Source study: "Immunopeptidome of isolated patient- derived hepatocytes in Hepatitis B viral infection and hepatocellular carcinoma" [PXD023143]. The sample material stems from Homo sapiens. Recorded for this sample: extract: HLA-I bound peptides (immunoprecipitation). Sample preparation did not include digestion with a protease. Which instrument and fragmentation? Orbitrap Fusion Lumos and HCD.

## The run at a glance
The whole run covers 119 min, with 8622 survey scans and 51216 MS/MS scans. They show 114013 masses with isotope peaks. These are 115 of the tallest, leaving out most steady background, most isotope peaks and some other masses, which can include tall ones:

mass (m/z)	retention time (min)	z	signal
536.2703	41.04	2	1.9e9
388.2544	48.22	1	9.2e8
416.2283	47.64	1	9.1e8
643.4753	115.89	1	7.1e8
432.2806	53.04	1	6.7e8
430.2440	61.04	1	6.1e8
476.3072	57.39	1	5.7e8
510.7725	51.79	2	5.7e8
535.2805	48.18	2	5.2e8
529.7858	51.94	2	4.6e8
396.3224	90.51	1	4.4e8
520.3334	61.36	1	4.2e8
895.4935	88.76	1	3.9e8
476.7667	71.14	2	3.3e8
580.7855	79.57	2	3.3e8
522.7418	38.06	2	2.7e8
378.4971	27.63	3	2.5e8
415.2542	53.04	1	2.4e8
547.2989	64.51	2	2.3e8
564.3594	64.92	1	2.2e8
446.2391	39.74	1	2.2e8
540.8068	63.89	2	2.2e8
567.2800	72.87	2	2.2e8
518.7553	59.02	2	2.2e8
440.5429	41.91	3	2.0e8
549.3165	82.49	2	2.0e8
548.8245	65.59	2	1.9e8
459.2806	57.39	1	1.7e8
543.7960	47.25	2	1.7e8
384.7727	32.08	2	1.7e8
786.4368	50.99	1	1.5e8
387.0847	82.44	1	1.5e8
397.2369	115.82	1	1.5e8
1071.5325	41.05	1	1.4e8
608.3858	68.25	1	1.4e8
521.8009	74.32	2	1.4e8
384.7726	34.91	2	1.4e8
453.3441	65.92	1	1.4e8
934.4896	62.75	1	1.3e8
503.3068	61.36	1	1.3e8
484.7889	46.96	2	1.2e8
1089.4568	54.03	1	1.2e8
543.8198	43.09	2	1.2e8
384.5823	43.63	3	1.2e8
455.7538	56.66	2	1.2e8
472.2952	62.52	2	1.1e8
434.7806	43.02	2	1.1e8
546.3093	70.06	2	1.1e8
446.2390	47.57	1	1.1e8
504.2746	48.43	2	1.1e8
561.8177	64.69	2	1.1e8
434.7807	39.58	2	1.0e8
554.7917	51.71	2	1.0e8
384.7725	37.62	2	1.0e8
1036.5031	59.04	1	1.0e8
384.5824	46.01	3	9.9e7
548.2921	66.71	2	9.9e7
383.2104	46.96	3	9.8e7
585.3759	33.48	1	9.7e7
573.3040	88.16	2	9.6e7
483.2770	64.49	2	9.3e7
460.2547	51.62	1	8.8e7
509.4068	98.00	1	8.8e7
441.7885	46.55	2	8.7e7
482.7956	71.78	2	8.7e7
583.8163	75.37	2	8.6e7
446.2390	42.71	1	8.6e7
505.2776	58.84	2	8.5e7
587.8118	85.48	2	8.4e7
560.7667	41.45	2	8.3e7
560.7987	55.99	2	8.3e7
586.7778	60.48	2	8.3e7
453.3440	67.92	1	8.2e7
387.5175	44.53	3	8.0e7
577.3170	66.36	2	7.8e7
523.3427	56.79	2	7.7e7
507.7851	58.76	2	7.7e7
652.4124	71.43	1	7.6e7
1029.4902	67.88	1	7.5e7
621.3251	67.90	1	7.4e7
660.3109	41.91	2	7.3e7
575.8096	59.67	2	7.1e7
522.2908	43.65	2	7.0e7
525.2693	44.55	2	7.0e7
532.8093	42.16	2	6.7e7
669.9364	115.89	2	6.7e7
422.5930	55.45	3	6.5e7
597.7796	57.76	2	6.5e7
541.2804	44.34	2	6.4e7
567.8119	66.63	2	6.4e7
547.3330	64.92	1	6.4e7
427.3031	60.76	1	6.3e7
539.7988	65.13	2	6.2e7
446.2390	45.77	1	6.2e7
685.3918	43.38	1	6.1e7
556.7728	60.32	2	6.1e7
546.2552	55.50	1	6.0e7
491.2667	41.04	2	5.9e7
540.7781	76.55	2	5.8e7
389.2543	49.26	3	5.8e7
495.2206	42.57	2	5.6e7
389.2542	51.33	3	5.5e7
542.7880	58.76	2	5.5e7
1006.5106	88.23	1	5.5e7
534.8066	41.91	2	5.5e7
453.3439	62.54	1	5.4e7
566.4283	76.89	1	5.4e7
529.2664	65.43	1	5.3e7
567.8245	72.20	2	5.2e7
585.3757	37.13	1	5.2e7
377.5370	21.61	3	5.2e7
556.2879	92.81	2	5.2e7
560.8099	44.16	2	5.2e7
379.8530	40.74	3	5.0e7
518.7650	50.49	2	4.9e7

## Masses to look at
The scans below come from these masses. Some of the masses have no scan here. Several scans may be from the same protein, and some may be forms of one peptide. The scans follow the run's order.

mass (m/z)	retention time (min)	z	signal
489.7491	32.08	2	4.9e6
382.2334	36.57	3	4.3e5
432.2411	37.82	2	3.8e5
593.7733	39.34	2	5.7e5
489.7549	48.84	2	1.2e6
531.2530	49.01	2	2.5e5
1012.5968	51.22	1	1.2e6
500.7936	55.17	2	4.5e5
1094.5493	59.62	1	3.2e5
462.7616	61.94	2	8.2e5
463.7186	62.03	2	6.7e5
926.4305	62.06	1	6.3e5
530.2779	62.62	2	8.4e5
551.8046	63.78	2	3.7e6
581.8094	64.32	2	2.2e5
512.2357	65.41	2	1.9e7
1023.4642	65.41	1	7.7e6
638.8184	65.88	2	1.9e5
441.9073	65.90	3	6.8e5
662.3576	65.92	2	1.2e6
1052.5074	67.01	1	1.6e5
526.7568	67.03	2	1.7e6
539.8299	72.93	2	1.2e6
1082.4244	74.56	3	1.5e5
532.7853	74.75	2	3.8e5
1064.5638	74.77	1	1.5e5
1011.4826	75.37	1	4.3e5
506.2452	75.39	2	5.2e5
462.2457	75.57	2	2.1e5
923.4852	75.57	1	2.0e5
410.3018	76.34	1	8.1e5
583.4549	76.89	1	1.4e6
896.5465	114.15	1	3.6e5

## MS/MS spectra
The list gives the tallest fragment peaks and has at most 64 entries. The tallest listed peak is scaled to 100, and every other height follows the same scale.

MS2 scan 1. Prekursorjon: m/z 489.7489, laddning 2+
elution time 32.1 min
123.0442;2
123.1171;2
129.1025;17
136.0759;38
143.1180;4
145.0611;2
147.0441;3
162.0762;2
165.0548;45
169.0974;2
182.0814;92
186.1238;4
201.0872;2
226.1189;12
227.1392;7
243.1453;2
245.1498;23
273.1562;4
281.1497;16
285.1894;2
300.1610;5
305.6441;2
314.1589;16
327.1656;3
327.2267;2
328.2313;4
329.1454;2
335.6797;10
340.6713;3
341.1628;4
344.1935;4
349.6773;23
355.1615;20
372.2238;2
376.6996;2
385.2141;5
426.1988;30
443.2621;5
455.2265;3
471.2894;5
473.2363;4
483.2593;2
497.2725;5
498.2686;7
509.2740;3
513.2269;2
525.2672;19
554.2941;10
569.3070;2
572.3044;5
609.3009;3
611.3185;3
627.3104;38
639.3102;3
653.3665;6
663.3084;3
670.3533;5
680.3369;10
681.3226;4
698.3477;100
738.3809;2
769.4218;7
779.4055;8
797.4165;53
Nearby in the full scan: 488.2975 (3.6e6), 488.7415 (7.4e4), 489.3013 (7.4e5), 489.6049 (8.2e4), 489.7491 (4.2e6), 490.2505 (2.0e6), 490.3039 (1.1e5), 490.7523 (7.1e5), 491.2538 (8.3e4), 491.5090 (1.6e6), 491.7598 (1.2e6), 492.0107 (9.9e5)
Annotated peaks: 182.0814 y1, 281.1497 y2, 145.0611 b2, 273.1562 b3, 498.2686 b5, 627.3104 b6, 314.1589 b6^2, 698.3477 b7, 349.6773 b7^2, 797.4165 b8, 609.3009 b6-H2O, 305.6441 b6-NH3^2, 680.3369 b7-H2O, 681.3226 b7-NH3, 340.6713 b7-H2O^2, 341.1628 b7-NH3^2, 779.4055 b8-H2O, 670.3533 a7, 769.4218 a8, 186.1238 internal GK, 201.0872 internal EA, 226.1189 internal PQ, 329.1454 internal QEA, 355.1615 internal PQE, 426.1988 internal PQEA, 483.2593 internal KPQE, 525.2672 internal PQEAV, 136.0759 immonium Y
Match: SGKPQEAVY
Certainty: 99%
From: Ras GTPase-activating protein-binding protein 2 (G3BP2, Q9UN86)

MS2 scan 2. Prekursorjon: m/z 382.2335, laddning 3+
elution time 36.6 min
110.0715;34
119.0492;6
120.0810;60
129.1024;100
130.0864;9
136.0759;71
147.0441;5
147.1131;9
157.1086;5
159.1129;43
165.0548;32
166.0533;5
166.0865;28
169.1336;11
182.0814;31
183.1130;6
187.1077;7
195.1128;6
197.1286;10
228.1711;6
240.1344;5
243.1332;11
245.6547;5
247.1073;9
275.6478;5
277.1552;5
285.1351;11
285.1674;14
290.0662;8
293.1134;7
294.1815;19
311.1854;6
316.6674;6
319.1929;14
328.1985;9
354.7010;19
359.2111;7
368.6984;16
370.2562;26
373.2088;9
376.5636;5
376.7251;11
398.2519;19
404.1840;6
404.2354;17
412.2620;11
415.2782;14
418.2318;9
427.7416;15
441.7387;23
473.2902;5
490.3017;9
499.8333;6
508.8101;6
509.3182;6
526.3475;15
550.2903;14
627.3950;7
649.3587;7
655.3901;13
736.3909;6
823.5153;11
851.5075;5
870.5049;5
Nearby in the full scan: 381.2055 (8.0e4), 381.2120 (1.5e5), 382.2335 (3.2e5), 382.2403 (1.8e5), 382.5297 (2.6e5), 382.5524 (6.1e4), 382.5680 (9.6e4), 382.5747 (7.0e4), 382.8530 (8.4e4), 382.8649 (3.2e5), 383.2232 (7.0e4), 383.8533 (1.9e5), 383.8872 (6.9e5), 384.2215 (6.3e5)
Annotated peaks: 166.0865 y1, 294.1815 y2, 197.1286 y3^2, 490.3017 y4, 245.6547 y4^2, 285.1674 b2, 398.2519 b3, 526.3475 b4, 655.3901 b5, 328.1985 b5^2, 376.7251 b6^2, 851.5075 b7, 277.1552 y2-NH3, 509.3182 b4-NH3, 319.1929 b5-H2O^2, 370.2562 a3, 627.3950 a5, 823.5153 a7, 120.0810 immonium F
Match: RQIKEPVKF
Certainty: 99%
From: PHD finger protein 14 (PHF14, O94880)

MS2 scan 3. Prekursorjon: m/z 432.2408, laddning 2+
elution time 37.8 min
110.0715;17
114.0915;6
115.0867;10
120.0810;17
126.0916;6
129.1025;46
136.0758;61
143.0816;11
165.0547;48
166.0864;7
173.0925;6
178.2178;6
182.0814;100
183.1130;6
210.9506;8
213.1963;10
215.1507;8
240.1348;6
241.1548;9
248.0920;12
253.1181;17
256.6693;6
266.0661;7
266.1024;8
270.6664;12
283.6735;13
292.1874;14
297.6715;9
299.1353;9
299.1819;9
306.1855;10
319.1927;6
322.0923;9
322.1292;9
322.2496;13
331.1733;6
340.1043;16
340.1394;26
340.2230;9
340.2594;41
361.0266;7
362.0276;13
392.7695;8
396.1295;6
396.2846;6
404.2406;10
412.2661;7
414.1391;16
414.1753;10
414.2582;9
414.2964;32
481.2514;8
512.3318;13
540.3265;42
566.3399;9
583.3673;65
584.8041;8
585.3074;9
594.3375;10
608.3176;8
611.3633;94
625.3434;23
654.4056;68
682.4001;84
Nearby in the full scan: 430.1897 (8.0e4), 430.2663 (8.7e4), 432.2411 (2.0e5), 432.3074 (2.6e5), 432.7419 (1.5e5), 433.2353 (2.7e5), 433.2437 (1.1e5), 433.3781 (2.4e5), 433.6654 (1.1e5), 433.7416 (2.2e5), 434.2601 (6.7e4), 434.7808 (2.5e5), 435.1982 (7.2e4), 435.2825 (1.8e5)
Annotated peaks: 182.0814 y1, 253.1181 y2, 143.0816 b2, 299.1819 b3, 412.2661 b4, 540.3265 b5, 270.6664 b5^2, 611.3633 b6, 306.1855 b6^2, 682.4001 b7, 594.3375 b6-NH3, 297.6715 b6-NH3^2, 115.0867 a2, 512.3318 a5, 583.3673 a6, 654.4056 a7, 136.0758 immonium Y
Match: AARLQAAY
Certainty: 99%
From: Spectrin beta chain, non-erythrocytic 1 (SPTBN1, Q01082)

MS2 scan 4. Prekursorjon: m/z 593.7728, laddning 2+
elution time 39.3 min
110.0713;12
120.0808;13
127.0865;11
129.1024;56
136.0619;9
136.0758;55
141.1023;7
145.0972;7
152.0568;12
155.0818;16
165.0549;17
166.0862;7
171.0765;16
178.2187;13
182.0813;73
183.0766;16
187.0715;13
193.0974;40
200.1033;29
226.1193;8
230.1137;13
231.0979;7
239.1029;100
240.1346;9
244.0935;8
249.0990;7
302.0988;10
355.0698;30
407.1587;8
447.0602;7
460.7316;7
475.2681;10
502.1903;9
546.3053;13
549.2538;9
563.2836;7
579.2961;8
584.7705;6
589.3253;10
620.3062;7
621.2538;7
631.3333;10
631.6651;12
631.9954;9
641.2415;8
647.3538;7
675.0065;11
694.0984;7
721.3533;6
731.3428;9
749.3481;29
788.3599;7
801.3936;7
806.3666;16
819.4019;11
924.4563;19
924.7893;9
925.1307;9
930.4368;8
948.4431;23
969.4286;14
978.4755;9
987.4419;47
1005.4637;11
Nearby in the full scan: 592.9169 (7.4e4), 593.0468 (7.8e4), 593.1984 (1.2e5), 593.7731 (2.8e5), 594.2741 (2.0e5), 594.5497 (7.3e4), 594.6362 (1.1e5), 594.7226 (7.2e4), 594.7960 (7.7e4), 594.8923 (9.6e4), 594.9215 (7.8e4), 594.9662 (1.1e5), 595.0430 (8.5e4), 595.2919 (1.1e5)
Annotated peaks: 182.0813 y1, 239.1029 y2, 641.2415 y6, 987.4419 y9, 200.1033 b2, 475.2681 b4, 546.3053 b5, 647.3538 b6, 819.4019 b8, 948.4431 b9, 1005.4637 b10, 407.1587 y4-H2O, 969.4286 y9-H2O, 549.2538 y10-H2O^2, 183.0766 b2-NH3, 801.3936 b8-H2O, 930.4368 b9-H2O, 584.7705 parent-H2O^2, 187.0715 internal GE, 244.0935 internal GEG, 302.0988 internal DGE, 120.0808 immonium F, 136.0758 immonium Y
Match: AQKFATDGEGY
Certainty: 99%
From: Spectrin beta chain, non-erythrocytic 1 (SPTBN1, Q01082)

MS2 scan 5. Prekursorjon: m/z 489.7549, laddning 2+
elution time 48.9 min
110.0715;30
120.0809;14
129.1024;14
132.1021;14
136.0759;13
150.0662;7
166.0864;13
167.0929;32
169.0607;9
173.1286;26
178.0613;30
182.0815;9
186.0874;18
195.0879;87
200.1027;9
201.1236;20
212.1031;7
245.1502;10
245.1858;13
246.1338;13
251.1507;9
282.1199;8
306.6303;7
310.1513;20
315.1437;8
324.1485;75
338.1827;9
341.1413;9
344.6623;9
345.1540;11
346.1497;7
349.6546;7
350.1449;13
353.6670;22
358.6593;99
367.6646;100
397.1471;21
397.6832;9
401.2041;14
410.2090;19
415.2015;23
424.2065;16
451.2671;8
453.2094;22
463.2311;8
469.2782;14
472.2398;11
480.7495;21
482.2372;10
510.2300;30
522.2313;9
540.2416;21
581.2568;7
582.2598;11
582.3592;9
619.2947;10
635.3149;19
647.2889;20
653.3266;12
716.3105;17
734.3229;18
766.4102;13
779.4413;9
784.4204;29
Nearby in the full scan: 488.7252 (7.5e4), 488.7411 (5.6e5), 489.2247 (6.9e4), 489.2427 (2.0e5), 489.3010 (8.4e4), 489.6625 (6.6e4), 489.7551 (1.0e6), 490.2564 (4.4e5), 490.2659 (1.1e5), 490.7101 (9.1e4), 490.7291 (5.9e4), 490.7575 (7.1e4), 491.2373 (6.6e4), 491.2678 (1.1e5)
Annotated peaks: 132.1021 y1, 245.1858 y2, 469.2782 y4, 582.3592 y5, 784.4204 y7, 195.0879 b2, 282.1199 b3, 397.1471 b4, 510.2300 b5, 647.2889 b6, 324.1485 b6^2, 734.3229 b7, 367.6646 b7^2, 424.2065 b8^2, 451.2671 y4-H2O, 766.4102 y7-H2O, 315.1437 b6-H2O^2, 716.3105 b7-H2O, 358.6593 b7-H2O^2, 415.2015 b8-H2O^2, 167.0929 a2, 482.2372 a5, 619.2947 a6, 480.7495 parent-H2O^2, 173.1286 internal SL-CO, 201.1236 internal SL, 251.1507 internal IH, 338.1827 internal IHS, 453.2094 internal HSDI, 110.0715 immonium H
Match: GHSDIHSLL
Certainty: 99%
From: Transcription factor 12 (TCF12, Q99081)

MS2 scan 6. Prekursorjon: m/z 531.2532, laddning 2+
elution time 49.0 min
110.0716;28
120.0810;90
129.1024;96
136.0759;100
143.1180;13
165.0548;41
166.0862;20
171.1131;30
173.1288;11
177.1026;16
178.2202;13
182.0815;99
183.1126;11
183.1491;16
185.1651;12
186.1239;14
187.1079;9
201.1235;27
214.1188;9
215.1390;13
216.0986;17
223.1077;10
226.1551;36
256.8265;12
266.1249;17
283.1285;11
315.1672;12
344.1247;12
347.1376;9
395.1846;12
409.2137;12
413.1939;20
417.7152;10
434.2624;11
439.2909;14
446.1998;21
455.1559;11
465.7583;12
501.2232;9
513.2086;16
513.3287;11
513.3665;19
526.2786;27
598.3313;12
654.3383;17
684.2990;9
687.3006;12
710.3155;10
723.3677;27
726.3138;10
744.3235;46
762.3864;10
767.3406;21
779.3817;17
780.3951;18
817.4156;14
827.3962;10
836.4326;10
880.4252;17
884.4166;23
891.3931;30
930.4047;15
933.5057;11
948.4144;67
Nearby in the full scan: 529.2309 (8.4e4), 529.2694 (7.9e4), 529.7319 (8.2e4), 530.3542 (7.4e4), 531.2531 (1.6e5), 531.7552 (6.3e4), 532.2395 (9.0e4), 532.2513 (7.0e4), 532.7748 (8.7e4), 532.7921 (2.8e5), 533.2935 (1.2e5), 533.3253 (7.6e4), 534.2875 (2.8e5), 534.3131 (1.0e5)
Annotated peaks: 182.0815 y1, 283.1285 y2, 687.3006 y5, 744.3235 y6, 891.3931 y7, 446.1998 y7^2, 948.4144 y8, 171.1131 b2, 779.3817 b7, 880.4252 b8, 726.3138 y6-H2O, 827.3962 y7-CH4SO, 884.4166 y8-CH4SO, 930.4047 y8-H2O, 143.1180 a2, 186.1239 internal GK, 120.0810 immonium F, 136.0759 immonium Y
Match: IGFGKM(+15.99)ETY
Certainty: 99%
From: Cyclin-dependent kinase 17 (CDK17, Q00537)

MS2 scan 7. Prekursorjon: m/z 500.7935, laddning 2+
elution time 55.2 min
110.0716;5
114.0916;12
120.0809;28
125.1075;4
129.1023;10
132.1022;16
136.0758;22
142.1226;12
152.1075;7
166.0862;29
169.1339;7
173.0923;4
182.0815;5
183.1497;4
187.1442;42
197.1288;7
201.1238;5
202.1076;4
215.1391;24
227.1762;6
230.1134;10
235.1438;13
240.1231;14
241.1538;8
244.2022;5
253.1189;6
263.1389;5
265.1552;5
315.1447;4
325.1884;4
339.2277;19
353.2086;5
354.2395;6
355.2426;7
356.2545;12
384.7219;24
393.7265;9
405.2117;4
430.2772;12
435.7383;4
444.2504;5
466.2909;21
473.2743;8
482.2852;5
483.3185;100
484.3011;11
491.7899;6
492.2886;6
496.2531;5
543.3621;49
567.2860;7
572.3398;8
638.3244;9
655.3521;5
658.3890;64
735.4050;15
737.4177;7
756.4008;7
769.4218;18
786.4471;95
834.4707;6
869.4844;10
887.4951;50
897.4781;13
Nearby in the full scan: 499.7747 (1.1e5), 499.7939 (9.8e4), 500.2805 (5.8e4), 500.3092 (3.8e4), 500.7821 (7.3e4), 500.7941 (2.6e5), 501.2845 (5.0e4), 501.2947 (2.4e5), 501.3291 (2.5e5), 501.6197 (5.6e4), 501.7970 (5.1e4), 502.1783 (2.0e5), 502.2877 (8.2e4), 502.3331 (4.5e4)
Annotated peaks: 132.1022 y1, 430.2772 y4, 543.3621 y5, 658.3890 y6, 786.4471 y7, 393.7265 y7^2, 887.4951 y8, 444.2504 y8^2, 215.1391 b2, 869.4844 b8, 114.0916 y1-H2O, 769.4218 y7-NH3, 384.7219 y7-H2O^2, 435.7383 y8-NH3^2, 197.1288 b2-H2O, 325.1884 b3-H2O, 187.1442 a2, 491.7899 parent-H2O^2, 230.1134 internal TQ, 492.2886 parent-H2O^2 13C
Match: LTQDIRAAL
Certainty: 99%
From: Transferrin receptor protein 2 (TFR2, Q9UP52)

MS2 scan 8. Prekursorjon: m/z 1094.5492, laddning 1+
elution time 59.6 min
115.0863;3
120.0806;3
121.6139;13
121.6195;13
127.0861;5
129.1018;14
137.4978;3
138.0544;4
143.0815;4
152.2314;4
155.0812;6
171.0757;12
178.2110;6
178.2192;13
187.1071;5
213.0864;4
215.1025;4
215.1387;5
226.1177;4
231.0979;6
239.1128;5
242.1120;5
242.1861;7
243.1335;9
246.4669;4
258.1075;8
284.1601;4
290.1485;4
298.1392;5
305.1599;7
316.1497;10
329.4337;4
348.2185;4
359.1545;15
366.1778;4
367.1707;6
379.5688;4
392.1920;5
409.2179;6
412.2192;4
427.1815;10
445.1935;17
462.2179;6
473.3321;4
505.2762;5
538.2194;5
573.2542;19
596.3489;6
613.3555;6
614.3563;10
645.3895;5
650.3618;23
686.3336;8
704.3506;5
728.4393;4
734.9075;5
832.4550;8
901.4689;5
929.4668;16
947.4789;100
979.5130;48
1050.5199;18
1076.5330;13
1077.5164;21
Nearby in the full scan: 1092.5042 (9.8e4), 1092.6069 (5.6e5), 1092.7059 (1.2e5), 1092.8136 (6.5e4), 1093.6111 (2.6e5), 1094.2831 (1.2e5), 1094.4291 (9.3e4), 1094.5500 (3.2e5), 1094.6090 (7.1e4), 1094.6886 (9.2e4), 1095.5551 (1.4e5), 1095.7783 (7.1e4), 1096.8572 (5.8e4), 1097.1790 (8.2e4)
Annotated peaks: 409.2179 y3, 650.3618 y5, 979.5130 y8, 215.1025 b2, 316.1497 b3, 445.1935 b4, 573.2542 b5, 686.3336 b6, 929.4668 b8, 505.2762 y4-NH3, 427.1815 b4-H2O, 187.1071 a2, 901.4689 a8, 1076.5330 parent-H2O, 1077.5164 parent-NH3, 359.1545 internal TEQ, 120.0806 immonium F
Match: DVTEQISRF
Certainty: 99%
From: TATA box-binding protein-associated factor RNA polymerase I subunit C (TAF1C, Q15572)

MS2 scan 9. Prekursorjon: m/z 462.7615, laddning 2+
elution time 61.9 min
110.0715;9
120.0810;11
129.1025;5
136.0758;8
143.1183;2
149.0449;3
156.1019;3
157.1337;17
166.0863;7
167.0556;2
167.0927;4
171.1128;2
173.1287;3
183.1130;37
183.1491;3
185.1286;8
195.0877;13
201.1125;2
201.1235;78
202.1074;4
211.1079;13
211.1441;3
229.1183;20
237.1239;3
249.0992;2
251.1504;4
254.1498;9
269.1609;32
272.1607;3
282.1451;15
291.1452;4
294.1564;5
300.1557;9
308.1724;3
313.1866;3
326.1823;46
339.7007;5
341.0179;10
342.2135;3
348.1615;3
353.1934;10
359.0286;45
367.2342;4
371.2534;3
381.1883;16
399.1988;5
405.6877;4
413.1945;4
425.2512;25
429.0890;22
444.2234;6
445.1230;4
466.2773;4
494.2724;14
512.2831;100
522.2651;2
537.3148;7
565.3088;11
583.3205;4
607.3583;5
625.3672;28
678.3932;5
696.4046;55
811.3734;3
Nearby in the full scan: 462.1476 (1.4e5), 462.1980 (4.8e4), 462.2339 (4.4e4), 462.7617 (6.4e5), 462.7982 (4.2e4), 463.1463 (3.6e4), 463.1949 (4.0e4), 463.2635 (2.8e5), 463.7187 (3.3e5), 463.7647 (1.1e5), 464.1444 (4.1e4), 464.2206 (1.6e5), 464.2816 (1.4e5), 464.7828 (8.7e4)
Annotated peaks: 269.1609 y2, 326.1823 y3, 425.2512 y4, 512.2831 y5, 625.3672 y6, 313.1866 y6^2, 696.4046 y7, 229.1183 b2, 300.1557 b3, 251.1504 y2-H2O, 308.1724 y3-H2O, 494.2724 y5-H2O, 607.3583 y6-H2O, 678.3932 y7-H2O, 339.7007 y7-H2O^2, 211.1079 b2-H2O, 282.1451 b3-H2O, 201.1235 a2, 272.1607 a3, 143.1183 internal VA-CO, 157.1337 internal AL-CO, 167.0927 internal GH-CO, 171.1128 internal VA, 185.1286 internal AL, 195.0877 internal GH, 294.1564 internal VGH, 381.1883 internal SVGH, 110.0715 immonium H
Match: EVALSVGHL
Certainty: 99%
From: Amyloid protein-binding protein 2 (APPBP2, Q92624)

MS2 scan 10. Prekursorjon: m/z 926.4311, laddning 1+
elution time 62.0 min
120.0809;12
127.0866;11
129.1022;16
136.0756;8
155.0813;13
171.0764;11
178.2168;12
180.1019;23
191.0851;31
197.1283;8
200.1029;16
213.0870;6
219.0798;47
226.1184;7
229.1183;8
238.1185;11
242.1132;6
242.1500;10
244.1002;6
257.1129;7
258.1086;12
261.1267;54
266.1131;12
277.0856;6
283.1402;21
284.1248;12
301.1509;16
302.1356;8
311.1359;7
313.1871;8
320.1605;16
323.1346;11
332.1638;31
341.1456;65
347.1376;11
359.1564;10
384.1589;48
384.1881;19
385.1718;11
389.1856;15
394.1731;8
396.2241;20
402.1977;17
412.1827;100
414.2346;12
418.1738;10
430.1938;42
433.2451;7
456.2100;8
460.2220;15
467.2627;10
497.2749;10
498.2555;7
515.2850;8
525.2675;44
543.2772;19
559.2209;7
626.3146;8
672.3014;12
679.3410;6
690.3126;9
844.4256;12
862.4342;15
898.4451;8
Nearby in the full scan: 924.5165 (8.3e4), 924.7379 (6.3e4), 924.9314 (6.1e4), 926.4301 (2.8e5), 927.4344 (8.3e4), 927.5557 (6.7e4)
Annotated peaks: 384.1589 y3, 302.1356 b3, 359.1564 b4, 430.1938 b5, 543.2772 b6, 690.3126 b7, 320.1605 y3-CH4SO, 433.2451 y4-CH4SO, 341.1456 b4-H2O, 412.1827 b5-H2O, 525.2675 b6-H2O, 626.3146 b7-CH4SO, 672.3014 b7-H2O, 402.1977 a5, 515.2850 a6, 862.4342 parent-CH4SO, 200.1029 internal AGA, 242.1500 internal GAI, 301.1509 internal TAGA, 313.1871 internal AGAI, 332.1638 internal AIM(+15.99), 389.1856 internal GAIM(+15.99), 120.0809 immonium F
Match: ETAGAIM(+15.99)AF
Certainty: 99%
From: Equilibrative nucleoside transporter 1 (SLC29A1, Q99808)

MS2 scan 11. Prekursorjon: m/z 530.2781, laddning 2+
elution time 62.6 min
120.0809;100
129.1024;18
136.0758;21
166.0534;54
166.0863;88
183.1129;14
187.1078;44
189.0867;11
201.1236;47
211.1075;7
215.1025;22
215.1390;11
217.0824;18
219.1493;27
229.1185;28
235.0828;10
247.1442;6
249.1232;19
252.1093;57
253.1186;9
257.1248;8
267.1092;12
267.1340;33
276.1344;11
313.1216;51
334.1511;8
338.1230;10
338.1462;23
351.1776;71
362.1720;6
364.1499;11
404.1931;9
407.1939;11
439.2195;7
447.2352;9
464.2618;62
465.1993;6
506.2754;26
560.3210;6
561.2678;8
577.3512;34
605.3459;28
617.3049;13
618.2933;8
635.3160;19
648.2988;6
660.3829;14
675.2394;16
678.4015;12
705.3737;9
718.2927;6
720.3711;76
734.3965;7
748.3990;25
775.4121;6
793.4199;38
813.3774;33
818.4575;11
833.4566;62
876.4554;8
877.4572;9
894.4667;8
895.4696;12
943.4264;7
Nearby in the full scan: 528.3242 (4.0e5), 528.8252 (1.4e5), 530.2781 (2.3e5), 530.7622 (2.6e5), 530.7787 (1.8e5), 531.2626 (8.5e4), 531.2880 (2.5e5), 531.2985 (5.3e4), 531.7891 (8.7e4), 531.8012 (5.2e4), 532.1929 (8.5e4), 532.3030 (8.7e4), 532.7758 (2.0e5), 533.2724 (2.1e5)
Annotated peaks: 166.0863 y1, 267.1340 y2, 252.1093 b2, 351.1776 b3, 464.2618 b4, 577.3512 b5, 793.4199 b7, 894.4667 b8, 249.1232 y2-H2O, 364.1499 y3-H2O, 465.1993 y4-H2O, 235.0828 b2-NH3, 334.1511 b3-NH3, 447.2352 b4-NH3, 560.3210 b5-NH3, 660.3829 b6-H2O, 775.4121 b7-H2O, 876.4554 b8-H2O, 439.2195 b8-NH3^2, 189.0867 internal TD-CO, 215.1390 internal LT, 217.0824 internal TD, 120.0809 immonium F, 877.4572 b8-H2O 13C
Match: NHVILTDTF
Certainty: 99%
From: Protein unc-50 homolog (UNC50, Q53HI1)
Probable co-eluting peptide: EHAPSIIFM(+15.99), charge 2, m/z 530.76; its peaks: 166.0534 y1, 267.1092 b2, 313.1216 y2, 338.1462 b3, 635.3160 b6, 748.3990 b7, 895.4696 b8

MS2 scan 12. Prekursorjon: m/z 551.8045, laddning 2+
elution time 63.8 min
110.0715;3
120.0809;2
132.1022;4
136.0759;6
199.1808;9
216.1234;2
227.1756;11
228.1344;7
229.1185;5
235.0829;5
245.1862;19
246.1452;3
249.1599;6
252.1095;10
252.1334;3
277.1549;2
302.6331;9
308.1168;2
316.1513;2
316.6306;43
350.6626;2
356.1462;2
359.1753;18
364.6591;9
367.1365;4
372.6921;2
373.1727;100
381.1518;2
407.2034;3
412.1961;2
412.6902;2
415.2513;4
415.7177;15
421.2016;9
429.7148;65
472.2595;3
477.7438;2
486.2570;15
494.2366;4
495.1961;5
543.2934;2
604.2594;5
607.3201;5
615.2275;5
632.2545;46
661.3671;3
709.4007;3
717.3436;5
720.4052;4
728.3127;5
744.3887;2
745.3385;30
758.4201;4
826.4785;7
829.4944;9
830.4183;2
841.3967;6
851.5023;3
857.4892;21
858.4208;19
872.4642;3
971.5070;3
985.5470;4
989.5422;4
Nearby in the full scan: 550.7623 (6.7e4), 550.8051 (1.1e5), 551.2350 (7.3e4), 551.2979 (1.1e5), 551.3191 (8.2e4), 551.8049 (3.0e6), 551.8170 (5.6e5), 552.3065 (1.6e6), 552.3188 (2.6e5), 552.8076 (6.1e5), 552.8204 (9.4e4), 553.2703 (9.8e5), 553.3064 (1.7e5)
Annotated peaks: 132.1022 y1, 245.1862 y2, 851.5023 y7, 252.1095 b2, 367.1365 b3, 495.1961 b4, 632.2545 b5, 316.6306 b5^2, 745.3385 b6, 373.1727 b6^2, 858.4208 b7, 429.7148 b7^2, 971.5070 b8, 486.2570 b8^2, 227.1756 y2-H2O, 235.0829 b2-NH3, 615.2275 b5-NH3, 308.1168 b5-NH3^2, 728.3127 b6-NH3, 364.6591 b6-NH3^2, 841.3967 b7-NH3, 421.2016 b7-NH3^2, 477.7438 b8-NH3^2, 604.2594 a5, 717.3436 a6, 543.2934 parent-NH3^2, 381.1518 internal HDQ, 494.2366 internal DQHL, 110.0715 immonium H
Match: NHDQHLLLL
Certainty: 99%
From: PHD finger protein 14 (PHF14, O94880)

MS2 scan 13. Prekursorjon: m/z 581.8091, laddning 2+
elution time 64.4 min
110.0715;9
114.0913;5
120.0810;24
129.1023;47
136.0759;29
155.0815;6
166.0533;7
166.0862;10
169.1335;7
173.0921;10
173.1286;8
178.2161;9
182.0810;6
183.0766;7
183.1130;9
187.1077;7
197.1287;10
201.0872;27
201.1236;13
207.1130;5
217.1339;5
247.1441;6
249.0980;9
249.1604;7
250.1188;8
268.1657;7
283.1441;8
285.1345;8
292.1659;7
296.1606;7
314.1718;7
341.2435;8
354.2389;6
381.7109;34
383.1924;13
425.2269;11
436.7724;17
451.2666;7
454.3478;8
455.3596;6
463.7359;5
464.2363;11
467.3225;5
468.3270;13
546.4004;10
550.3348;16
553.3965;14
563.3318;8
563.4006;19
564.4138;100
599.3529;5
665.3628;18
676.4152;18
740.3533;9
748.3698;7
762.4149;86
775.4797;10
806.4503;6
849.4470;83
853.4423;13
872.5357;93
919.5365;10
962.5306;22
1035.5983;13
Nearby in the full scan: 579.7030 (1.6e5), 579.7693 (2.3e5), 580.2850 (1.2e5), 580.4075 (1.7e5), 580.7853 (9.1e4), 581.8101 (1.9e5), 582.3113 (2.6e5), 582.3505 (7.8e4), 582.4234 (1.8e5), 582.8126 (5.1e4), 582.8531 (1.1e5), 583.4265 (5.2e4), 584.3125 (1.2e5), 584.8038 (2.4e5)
Annotated peaks: 182.0810 y1, 451.2666 y3, 550.3348 y4, 665.3628 y5, 762.4149 y6, 381.7109 y6^2, 849.4470 y7, 425.2269 y7^2, 962.5306 y8, 201.0872 b2, 314.1718 b3, 183.0766 b2-H2O, 296.1606 b3-H2O, 383.1924 b4-H2O, 173.0921 a2, 136.0759 immonium Y
Match: EAISPDVLRY
Certainty: 99%
From: KN motif and ankyrin repeat domain-containing protein 1 (KANK1, Q14678)
Probable co-eluting peptide: KYPVLFQRI, charge 2, m/z 582.35; its peaks: 292.1659 b2, 563.3318 y4, 676.4152 y5, 775.4797 y6, 872.5357 y7, 1035.5983 y8

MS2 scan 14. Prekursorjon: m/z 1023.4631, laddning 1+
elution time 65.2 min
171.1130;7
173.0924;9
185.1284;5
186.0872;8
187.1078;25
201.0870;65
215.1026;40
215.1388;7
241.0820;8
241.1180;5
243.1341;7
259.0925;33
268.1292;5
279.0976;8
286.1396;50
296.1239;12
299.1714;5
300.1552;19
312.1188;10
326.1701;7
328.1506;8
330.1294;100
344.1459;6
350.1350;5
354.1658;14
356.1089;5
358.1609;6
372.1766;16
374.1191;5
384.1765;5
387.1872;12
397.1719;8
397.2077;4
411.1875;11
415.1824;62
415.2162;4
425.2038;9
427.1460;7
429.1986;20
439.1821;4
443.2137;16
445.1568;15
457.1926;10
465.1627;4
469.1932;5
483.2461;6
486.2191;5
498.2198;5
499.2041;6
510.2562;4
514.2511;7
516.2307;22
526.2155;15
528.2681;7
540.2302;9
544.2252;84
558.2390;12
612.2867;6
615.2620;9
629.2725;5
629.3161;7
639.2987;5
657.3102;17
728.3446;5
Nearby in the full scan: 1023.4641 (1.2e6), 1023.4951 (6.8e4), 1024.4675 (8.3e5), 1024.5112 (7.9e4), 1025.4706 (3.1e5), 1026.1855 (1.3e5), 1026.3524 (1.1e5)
Annotated peaks: 296.1239 y2, 215.1026 b2, 286.1396 b3, 415.1824 b4, 544.2252 b5, 657.3102 b6, 728.3446 b7, 397.1719 b4-H2O, 526.2155 b5-H2O, 639.2987 b6-H2O, 187.1078 a2, 387.1872 a4, 516.2307 a5, 629.3161 a6, 299.1714 internal IAN, 300.1552 internal VAE, 312.1188 internal AEE-H2O, 330.1294 internal AEE, 354.1658 internal EEI-H2O, 372.1766 internal EEI, 429.1986 internal VAEE, 443.2137 internal AEEI
Match: DVAEEIANY
Certainty: 99%
From: Spectrin beta chain, non-erythrocytic 1 (SPTBN1, Q01082)

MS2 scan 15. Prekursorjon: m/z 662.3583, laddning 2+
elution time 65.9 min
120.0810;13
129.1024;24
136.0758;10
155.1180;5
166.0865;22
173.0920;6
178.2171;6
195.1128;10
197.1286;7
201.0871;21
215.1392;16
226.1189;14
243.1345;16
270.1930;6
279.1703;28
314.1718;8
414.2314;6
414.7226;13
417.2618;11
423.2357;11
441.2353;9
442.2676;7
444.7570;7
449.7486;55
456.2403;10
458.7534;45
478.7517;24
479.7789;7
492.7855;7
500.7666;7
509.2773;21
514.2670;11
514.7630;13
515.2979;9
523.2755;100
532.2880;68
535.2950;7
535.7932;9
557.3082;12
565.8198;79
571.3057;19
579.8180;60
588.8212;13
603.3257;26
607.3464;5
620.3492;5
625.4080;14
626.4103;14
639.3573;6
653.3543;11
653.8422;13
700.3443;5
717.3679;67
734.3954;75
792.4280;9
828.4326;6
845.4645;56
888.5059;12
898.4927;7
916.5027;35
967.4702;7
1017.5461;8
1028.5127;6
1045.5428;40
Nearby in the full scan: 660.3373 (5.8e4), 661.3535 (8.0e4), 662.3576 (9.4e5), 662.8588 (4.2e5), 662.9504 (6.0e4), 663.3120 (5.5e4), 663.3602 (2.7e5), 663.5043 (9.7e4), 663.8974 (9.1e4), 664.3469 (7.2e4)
Annotated peaks: 166.0865 y1, 279.1703 y2, 607.3464 y5, 792.4280 y7, 270.1930 b2, 417.2618 b3, 532.2880 b4, 603.3257 b5, 717.3679 b6, 845.4645 b7, 423.2357 b7^2, 916.5027 b8, 458.7534 b8^2, 1045.5428 b9, 523.2755 b9^2, 579.8180 b10^2, 700.3443 b6-NH3, 828.4326 b7-NH3, 414.2314 b7-H2O^2, 414.7226 b7-NH3^2, 898.4927 b8-H2O, 449.7486 b8-H2O^2, 1028.5127 b9-NH3, 514.7630 b9-NH3^2, 571.3057 b10-NH3^2, 888.5059 a8, 1017.5461 a9, 653.3543 parent-H2O^2, 653.8422 parent-NH3^2, 173.0920 internal AE-CO, 201.0871 internal AE, 215.1392 internal EL-CO, 243.1345 internal EL, 314.1718 internal AEL, 442.2676 internal KAEL, 120.0810 immonium F
Match: RLFDANKAELF
Certainty: 99%
From: Spectrin beta chain, non-erythrocytic 1 (SPTBN1, Q01082)

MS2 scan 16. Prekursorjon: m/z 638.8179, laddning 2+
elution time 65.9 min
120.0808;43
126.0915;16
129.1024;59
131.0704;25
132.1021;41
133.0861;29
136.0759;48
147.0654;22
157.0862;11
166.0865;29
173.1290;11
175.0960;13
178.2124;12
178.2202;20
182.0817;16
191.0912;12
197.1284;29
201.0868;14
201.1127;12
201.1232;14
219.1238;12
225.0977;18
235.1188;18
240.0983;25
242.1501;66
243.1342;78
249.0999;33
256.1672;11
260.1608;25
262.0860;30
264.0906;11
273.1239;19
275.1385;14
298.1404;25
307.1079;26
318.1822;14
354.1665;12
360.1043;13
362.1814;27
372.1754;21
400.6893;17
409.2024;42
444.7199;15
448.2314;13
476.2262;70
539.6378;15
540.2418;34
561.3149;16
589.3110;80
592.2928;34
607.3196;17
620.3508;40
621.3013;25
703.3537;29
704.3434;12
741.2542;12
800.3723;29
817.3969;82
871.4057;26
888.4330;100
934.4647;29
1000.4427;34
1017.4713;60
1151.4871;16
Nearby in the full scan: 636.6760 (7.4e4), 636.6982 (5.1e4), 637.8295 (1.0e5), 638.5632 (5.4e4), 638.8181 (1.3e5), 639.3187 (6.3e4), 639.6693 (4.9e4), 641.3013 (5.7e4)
Annotated peaks: 132.1021 y1, 260.1608 y2, 249.0999 b2, 362.1814 b3, 476.2262 b4, 589.3110 b5, 703.3537 b6, 817.3969 b7, 409.2024 b7^2, 888.4330 b8, 444.7199 b8^2, 1017.4713 b9, 242.1501 y2-H2O, 243.1342 y2-NH3, 372.1754 y3-NH3, 800.3723 b7-NH3, 400.6893 b7-NH3^2, 871.4057 b8-NH3, 1000.4427 b9-NH3, 448.2314 a4, 561.3149 a5, 201.0868 internal AE
Match: (-17.03)-QHLNLNNAEQL
Certainty: 99%
From: Phosphatidylserine lipase ABHD16A (ABHD16A, O95870)

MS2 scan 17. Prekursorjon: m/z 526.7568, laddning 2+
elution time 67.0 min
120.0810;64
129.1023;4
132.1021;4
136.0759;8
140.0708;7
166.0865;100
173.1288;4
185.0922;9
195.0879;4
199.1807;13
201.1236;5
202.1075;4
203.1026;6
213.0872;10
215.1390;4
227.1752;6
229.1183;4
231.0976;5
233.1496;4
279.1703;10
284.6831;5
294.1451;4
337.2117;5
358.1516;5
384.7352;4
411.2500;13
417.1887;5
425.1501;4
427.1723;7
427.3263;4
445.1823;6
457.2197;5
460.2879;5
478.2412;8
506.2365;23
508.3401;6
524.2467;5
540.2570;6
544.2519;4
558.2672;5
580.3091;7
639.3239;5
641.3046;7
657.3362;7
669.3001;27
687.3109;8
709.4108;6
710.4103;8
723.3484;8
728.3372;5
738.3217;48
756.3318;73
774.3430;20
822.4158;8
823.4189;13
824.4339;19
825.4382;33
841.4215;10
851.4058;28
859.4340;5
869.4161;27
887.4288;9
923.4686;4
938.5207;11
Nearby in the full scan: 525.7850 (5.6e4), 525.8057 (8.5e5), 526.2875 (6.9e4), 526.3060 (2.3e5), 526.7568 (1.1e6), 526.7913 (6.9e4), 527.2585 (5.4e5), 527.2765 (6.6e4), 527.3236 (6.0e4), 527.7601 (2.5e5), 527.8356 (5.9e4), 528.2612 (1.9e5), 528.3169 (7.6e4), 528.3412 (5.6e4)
Annotated peaks: 166.0865 y1, 279.1703 y2, 723.3484 y6, 822.4158 y7, 923.4686 y8, 231.0976 b2, 524.2467 b5, 687.3109 b6, 774.3430 b7, 887.4288 b8, 213.0872 b2-H2O, 506.2365 b5-H2O, 669.3001 b6-H2O, 756.3318 b7-H2O, 869.4161 b8-H2O, 203.1026 a2, 859.4340 a8, 173.1288 internal TV-CO, 195.0879 internal GH, 201.1236 internal TV, 358.1516 internal GHY, 445.1823 internal GHYS, 457.2197 internal VGHY, 120.0810 immonium F, 136.0759 immonium Y
Match: ETVGHYSLF
Certainty: 99%
From: DENN domain-containing protein 2B (DENND2B, P78524)

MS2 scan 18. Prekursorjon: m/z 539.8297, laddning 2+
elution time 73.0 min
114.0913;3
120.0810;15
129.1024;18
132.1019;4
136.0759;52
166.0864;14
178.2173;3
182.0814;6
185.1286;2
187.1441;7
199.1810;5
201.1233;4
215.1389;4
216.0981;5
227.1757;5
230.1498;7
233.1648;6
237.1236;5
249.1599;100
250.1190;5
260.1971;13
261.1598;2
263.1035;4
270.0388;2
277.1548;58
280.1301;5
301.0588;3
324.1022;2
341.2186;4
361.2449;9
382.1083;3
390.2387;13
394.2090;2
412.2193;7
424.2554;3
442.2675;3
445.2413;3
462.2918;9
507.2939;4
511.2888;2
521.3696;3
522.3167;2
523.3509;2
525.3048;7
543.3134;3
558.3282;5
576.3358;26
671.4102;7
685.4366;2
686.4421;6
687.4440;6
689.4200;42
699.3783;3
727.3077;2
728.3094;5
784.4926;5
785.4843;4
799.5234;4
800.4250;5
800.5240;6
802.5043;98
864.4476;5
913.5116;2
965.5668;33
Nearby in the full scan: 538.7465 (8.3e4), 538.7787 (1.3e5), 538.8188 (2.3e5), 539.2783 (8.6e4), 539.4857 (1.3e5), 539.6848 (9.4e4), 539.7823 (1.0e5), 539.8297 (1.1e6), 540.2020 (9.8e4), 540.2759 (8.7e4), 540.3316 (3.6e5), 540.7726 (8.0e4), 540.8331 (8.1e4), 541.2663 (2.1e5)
Annotated peaks: 132.1019 y1, 260.1971 y2, 361.2449 y3, 462.2918 y4, 576.3358 y5, 689.4200 y6, 802.5043 y7, 965.5668 y8, 277.1548 b2, 390.2387 b3, 114.0913 y1-H2O, 558.3282 y5-H2O, 671.4102 y6-H2O, 784.4926 y7-H2O, 785.4843 y7-NH3, 249.1599 a2, 199.1810 internal LL-CO, 216.0981 internal NT, 227.1757 internal LL, 230.1498 internal TK, 341.2186 internal LLN, 442.2675 internal LLNT, 445.2413 internal NTTK, 136.0759 immonium Y
Match: LYLLNTTKL
Certainty: 99%
From: DNA mismatch repair protein Mlh1 (MLH1, P40692)

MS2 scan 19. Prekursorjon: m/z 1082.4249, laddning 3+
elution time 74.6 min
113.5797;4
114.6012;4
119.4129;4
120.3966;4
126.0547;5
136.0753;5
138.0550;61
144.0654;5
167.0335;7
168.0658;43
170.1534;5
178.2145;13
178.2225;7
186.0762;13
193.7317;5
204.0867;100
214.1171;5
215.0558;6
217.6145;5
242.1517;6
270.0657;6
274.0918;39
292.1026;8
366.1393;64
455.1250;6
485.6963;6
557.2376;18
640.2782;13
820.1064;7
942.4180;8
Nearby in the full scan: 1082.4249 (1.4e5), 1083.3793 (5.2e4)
Annotated peaks: nothing assigned
Match: no confident match

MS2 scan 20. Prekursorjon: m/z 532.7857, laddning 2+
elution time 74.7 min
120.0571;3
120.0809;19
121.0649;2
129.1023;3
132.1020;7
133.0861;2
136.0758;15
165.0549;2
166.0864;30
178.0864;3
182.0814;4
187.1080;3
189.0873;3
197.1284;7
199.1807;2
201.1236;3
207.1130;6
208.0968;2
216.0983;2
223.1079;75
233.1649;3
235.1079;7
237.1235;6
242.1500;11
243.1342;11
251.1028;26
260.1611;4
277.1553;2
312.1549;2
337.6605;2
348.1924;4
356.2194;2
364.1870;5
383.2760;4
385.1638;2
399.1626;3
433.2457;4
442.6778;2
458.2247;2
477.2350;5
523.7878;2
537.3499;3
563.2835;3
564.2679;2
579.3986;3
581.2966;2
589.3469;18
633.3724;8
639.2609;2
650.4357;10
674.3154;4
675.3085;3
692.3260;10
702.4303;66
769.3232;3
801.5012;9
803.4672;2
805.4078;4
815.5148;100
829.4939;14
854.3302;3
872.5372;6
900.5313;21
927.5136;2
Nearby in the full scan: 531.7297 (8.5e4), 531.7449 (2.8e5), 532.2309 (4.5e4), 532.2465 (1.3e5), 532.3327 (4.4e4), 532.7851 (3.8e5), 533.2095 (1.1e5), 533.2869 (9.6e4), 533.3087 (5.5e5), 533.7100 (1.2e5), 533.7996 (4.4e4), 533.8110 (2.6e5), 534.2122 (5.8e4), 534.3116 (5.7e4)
Annotated peaks: 132.1020 y1, 260.1611 y2, 235.1079 b2, 348.1924 b3, 477.2350 b4, 564.2679 b5, 692.3260 b6, 805.4078 b7, 242.1500 y2-H2O, 243.1342 y2-NH3, 356.2194 y3-NH3, 674.3154 b6-H2O, 207.1130 a2, 136.0758 immonium Y
Match: YAIESQLQL
Certainty: 90%
From: Kynureninase (KYNU, Q16719)
Probable co-eluting peptide: SYILRPVAF, charge 2, m/z 533.31; its peaks: 166.0864 y1, 237.1235 y2, 251.1028 b2, 364.1870 b3, 433.2457 y4, 589.3469 y5, 633.3724 b5, 702.4303 y6, 815.5148 y7, 829.4939 b7, 900.5313 b8

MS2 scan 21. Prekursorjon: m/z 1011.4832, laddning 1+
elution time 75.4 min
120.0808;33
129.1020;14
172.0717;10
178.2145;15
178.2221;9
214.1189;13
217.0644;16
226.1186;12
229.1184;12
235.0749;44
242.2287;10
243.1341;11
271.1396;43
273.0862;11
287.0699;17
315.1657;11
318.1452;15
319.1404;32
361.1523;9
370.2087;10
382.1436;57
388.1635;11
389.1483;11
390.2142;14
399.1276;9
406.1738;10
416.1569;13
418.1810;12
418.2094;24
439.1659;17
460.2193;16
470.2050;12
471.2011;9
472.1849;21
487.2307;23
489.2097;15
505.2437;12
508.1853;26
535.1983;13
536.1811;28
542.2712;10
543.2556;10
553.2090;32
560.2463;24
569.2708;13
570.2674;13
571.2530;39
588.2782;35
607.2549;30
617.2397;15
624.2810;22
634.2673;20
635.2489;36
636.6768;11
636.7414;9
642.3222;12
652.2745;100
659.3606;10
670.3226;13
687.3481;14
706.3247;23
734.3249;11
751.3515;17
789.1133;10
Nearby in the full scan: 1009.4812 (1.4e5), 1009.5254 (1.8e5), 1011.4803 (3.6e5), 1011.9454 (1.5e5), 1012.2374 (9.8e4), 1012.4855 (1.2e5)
Annotated peaks: 235.0749 b2, 382.1436 b3, 439.1659 b4, 553.2090 b5, 652.2745 b6, 751.3515 b7, 243.1341 y2-H2O, 318.1452 b3-CH4SO, 489.2097 b5-CH4SO, 535.1983 b5-H2O, 536.1811 b5-NH3, 588.2782 b6-CH4SO, 634.2673 b6-H2O, 635.2489 b6-NH3, 687.3481 b7-CH4SO, 734.3249 b7-NH3, 624.2810 a6, 271.1396 internal GNV, 319.1404 internal FGN, 370.2087 internal GNVV, 406.1738 internal SFGN, 418.2094 internal FGNV, 120.0808 immonium F
Match: M(+15.99)SFGNVVEL
Certainty: 99%
From: Ras GTPase-activating protein-binding protein 2 (G3BP2, Q9UN86)

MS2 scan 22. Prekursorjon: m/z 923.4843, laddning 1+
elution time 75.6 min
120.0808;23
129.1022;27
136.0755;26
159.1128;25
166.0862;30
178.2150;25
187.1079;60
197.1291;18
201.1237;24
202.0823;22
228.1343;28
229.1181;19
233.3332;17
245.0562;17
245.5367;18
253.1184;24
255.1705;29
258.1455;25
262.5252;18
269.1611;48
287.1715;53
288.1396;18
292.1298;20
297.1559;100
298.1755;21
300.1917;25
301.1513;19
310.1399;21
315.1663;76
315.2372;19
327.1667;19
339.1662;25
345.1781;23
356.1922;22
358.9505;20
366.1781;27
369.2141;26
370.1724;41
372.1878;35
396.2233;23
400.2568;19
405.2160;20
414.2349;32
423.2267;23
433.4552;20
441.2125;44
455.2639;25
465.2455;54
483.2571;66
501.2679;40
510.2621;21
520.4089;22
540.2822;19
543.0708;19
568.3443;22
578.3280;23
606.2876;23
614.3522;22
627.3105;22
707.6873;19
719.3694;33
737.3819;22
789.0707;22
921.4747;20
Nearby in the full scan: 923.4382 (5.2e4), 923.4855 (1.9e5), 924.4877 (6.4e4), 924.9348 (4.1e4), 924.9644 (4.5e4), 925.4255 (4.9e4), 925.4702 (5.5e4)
Annotated peaks: 166.0862 y1, 253.1184 y2, 310.1399 y3, 423.2267 y4, 737.3819 y8, 187.1079 b2, 300.1917 b3, 414.2349 b5, 501.2679 b6, 614.3522 b7, 292.1298 y3-H2O, 405.2160 y4-H2O, 606.2876 y7-H2O, 719.3694 y8-H2O, 396.2233 b5-H2O, 483.2571 b6-H2O, 159.1128 a2, 202.0823 internal GGS, 228.1343 internal IGG, 258.1455 internal GSL, 315.1663 internal IGGS, 345.1781 internal SLGS, 120.0808 immonium F
Match: SVIGGSLGSF
Certainty: 99%
From: Cyclin-dependent kinase 17 (CDK17, Q00537)

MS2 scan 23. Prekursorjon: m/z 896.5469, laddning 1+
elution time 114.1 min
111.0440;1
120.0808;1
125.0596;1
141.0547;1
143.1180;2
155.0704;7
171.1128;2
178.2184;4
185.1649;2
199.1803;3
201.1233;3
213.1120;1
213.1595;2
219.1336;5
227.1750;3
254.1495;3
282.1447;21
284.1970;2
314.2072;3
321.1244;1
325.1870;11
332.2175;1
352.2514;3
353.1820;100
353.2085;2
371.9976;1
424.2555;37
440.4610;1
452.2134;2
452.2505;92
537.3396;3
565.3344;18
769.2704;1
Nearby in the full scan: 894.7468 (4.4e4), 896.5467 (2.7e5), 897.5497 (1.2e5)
Annotated peaks: 219.1336 y2, 332.2175 y3, 282.1447 b3, 353.1820 b4, 452.2505 b5, 565.3344 b6, 201.1233 y2-H2O, 314.2072 y3-H2O, 254.1495 a3, 325.1870 a4, 424.2555 a5, 537.3396 a6, 143.1180 internal AV-CO, 171.1128 internal AV, 185.1649 internal VI-CO, 199.1803 internal IL-CO, 213.1595 internal VI, 227.1750 internal IL, 284.1970 internal AVI
Match: (-17.03)-QAVAVILSL
Certainty: 99%
From: Transcription factor 12 (TCF12, Q99081) (or a close relative)

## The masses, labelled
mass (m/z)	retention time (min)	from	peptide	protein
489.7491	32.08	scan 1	SGKPQEAVY	G3BP2
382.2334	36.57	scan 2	RQIKEPVKF	PHF14
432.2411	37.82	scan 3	AARLQAAY	SPTBN1
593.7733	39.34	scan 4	AQKFATDGEGY	SPTBN1
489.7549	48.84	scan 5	GHSDIHSLL	TCF12
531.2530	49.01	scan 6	IGFGKM(+15.99)ETY	CDK17
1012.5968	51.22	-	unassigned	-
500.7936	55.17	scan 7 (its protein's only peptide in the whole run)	LTQDIRAAL	TFR2 (rests on one peptide)
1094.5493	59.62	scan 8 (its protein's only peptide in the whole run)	DVTEQISRF	TAF1C (rests on one peptide)
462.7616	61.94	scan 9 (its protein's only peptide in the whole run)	EVALSVGHL	APPBP2 (rests on one peptide)
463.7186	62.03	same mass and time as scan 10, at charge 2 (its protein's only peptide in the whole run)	ETAGAIM(+15.99)AF	SLC29A1 (rests on one peptide)
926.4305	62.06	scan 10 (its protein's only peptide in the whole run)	ETAGAIM(+15.99)AF	SLC29A1 (rests on one peptide)
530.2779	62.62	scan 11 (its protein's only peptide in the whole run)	NHVILTDTF	UNC50 (rests on one peptide)
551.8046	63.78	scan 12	NHDQHLLLL	PHF14
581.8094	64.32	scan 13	EAISPDVLRY	KANK1
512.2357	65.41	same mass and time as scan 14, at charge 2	DVAEEIANY	SPTBN1
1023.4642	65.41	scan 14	DVAEEIANY	SPTBN1
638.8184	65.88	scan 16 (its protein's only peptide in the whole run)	(-17.03)-QHLNLNNAEQL	ABHD16A (rests on one peptide)
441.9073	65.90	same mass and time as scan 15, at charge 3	RLFDANKAELF	SPTBN1
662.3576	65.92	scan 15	RLFDANKAELF	SPTBN1
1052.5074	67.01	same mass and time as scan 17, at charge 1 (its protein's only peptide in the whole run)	ETVGHYSLF	DENND2B (rests on one peptide)
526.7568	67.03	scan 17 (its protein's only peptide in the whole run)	ETVGHYSLF	DENND2B (rests on one peptide)
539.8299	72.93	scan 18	LYLLNTTKL	MLH1
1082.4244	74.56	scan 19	unassigned	-
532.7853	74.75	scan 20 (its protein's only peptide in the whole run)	YAIESQLQL	KYNU (rests on one peptide)
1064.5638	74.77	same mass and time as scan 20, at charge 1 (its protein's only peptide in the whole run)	YAIESQLQL	KYNU (rests on one peptide)
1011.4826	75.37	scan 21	M(+15.99)SFGNVVEL	G3BP2
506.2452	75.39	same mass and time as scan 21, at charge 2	M(+15.99)SFGNVVEL	G3BP2
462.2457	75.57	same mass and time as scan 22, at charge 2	SVIGGSLGSF	CDK17
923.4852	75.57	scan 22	SVIGGSLGSF	CDK17
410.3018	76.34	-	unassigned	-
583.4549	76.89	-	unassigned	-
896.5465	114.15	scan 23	(-17.03)-QAVAVILSL	TCF12 (or a close relative)

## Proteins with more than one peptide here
- Scans 1 and 21: 2 peptides of Ras GTPase-activating protein-binding protein 2 (G3BP2, Q9UN86). These scans cover residues 48-56 and 352-360 of its 482 residues.
- Scans 2 and 12: 2 peptides of PHD finger protein 14 (PHF14, O94880). These scans cover residues 734-742 and 802-810 of its 948 residues.
- Scans 3, 4, 14 and 15: 4 peptides of Spectrin beta chain, non-erythrocytic 1 (SPTBN1, Q01082). These scans cover residues 591-601, 788-796, 1375-1385 and 1867-1874 of its 2364 residues.
- Scans 5 and 23: 2 peptides of Transcription factor 12 (TCF12, Q99081). These scans cover residues 428-436 and 622-630 of its 682 residues. 1 of the peptides could also come from a close relative.
- Scans 6 and 22: 2 peptides of Cyclin-dependent kinase 17 (CDK17, Q00537). These scans cover residues 75-84 and 184-192 of its 523 residues.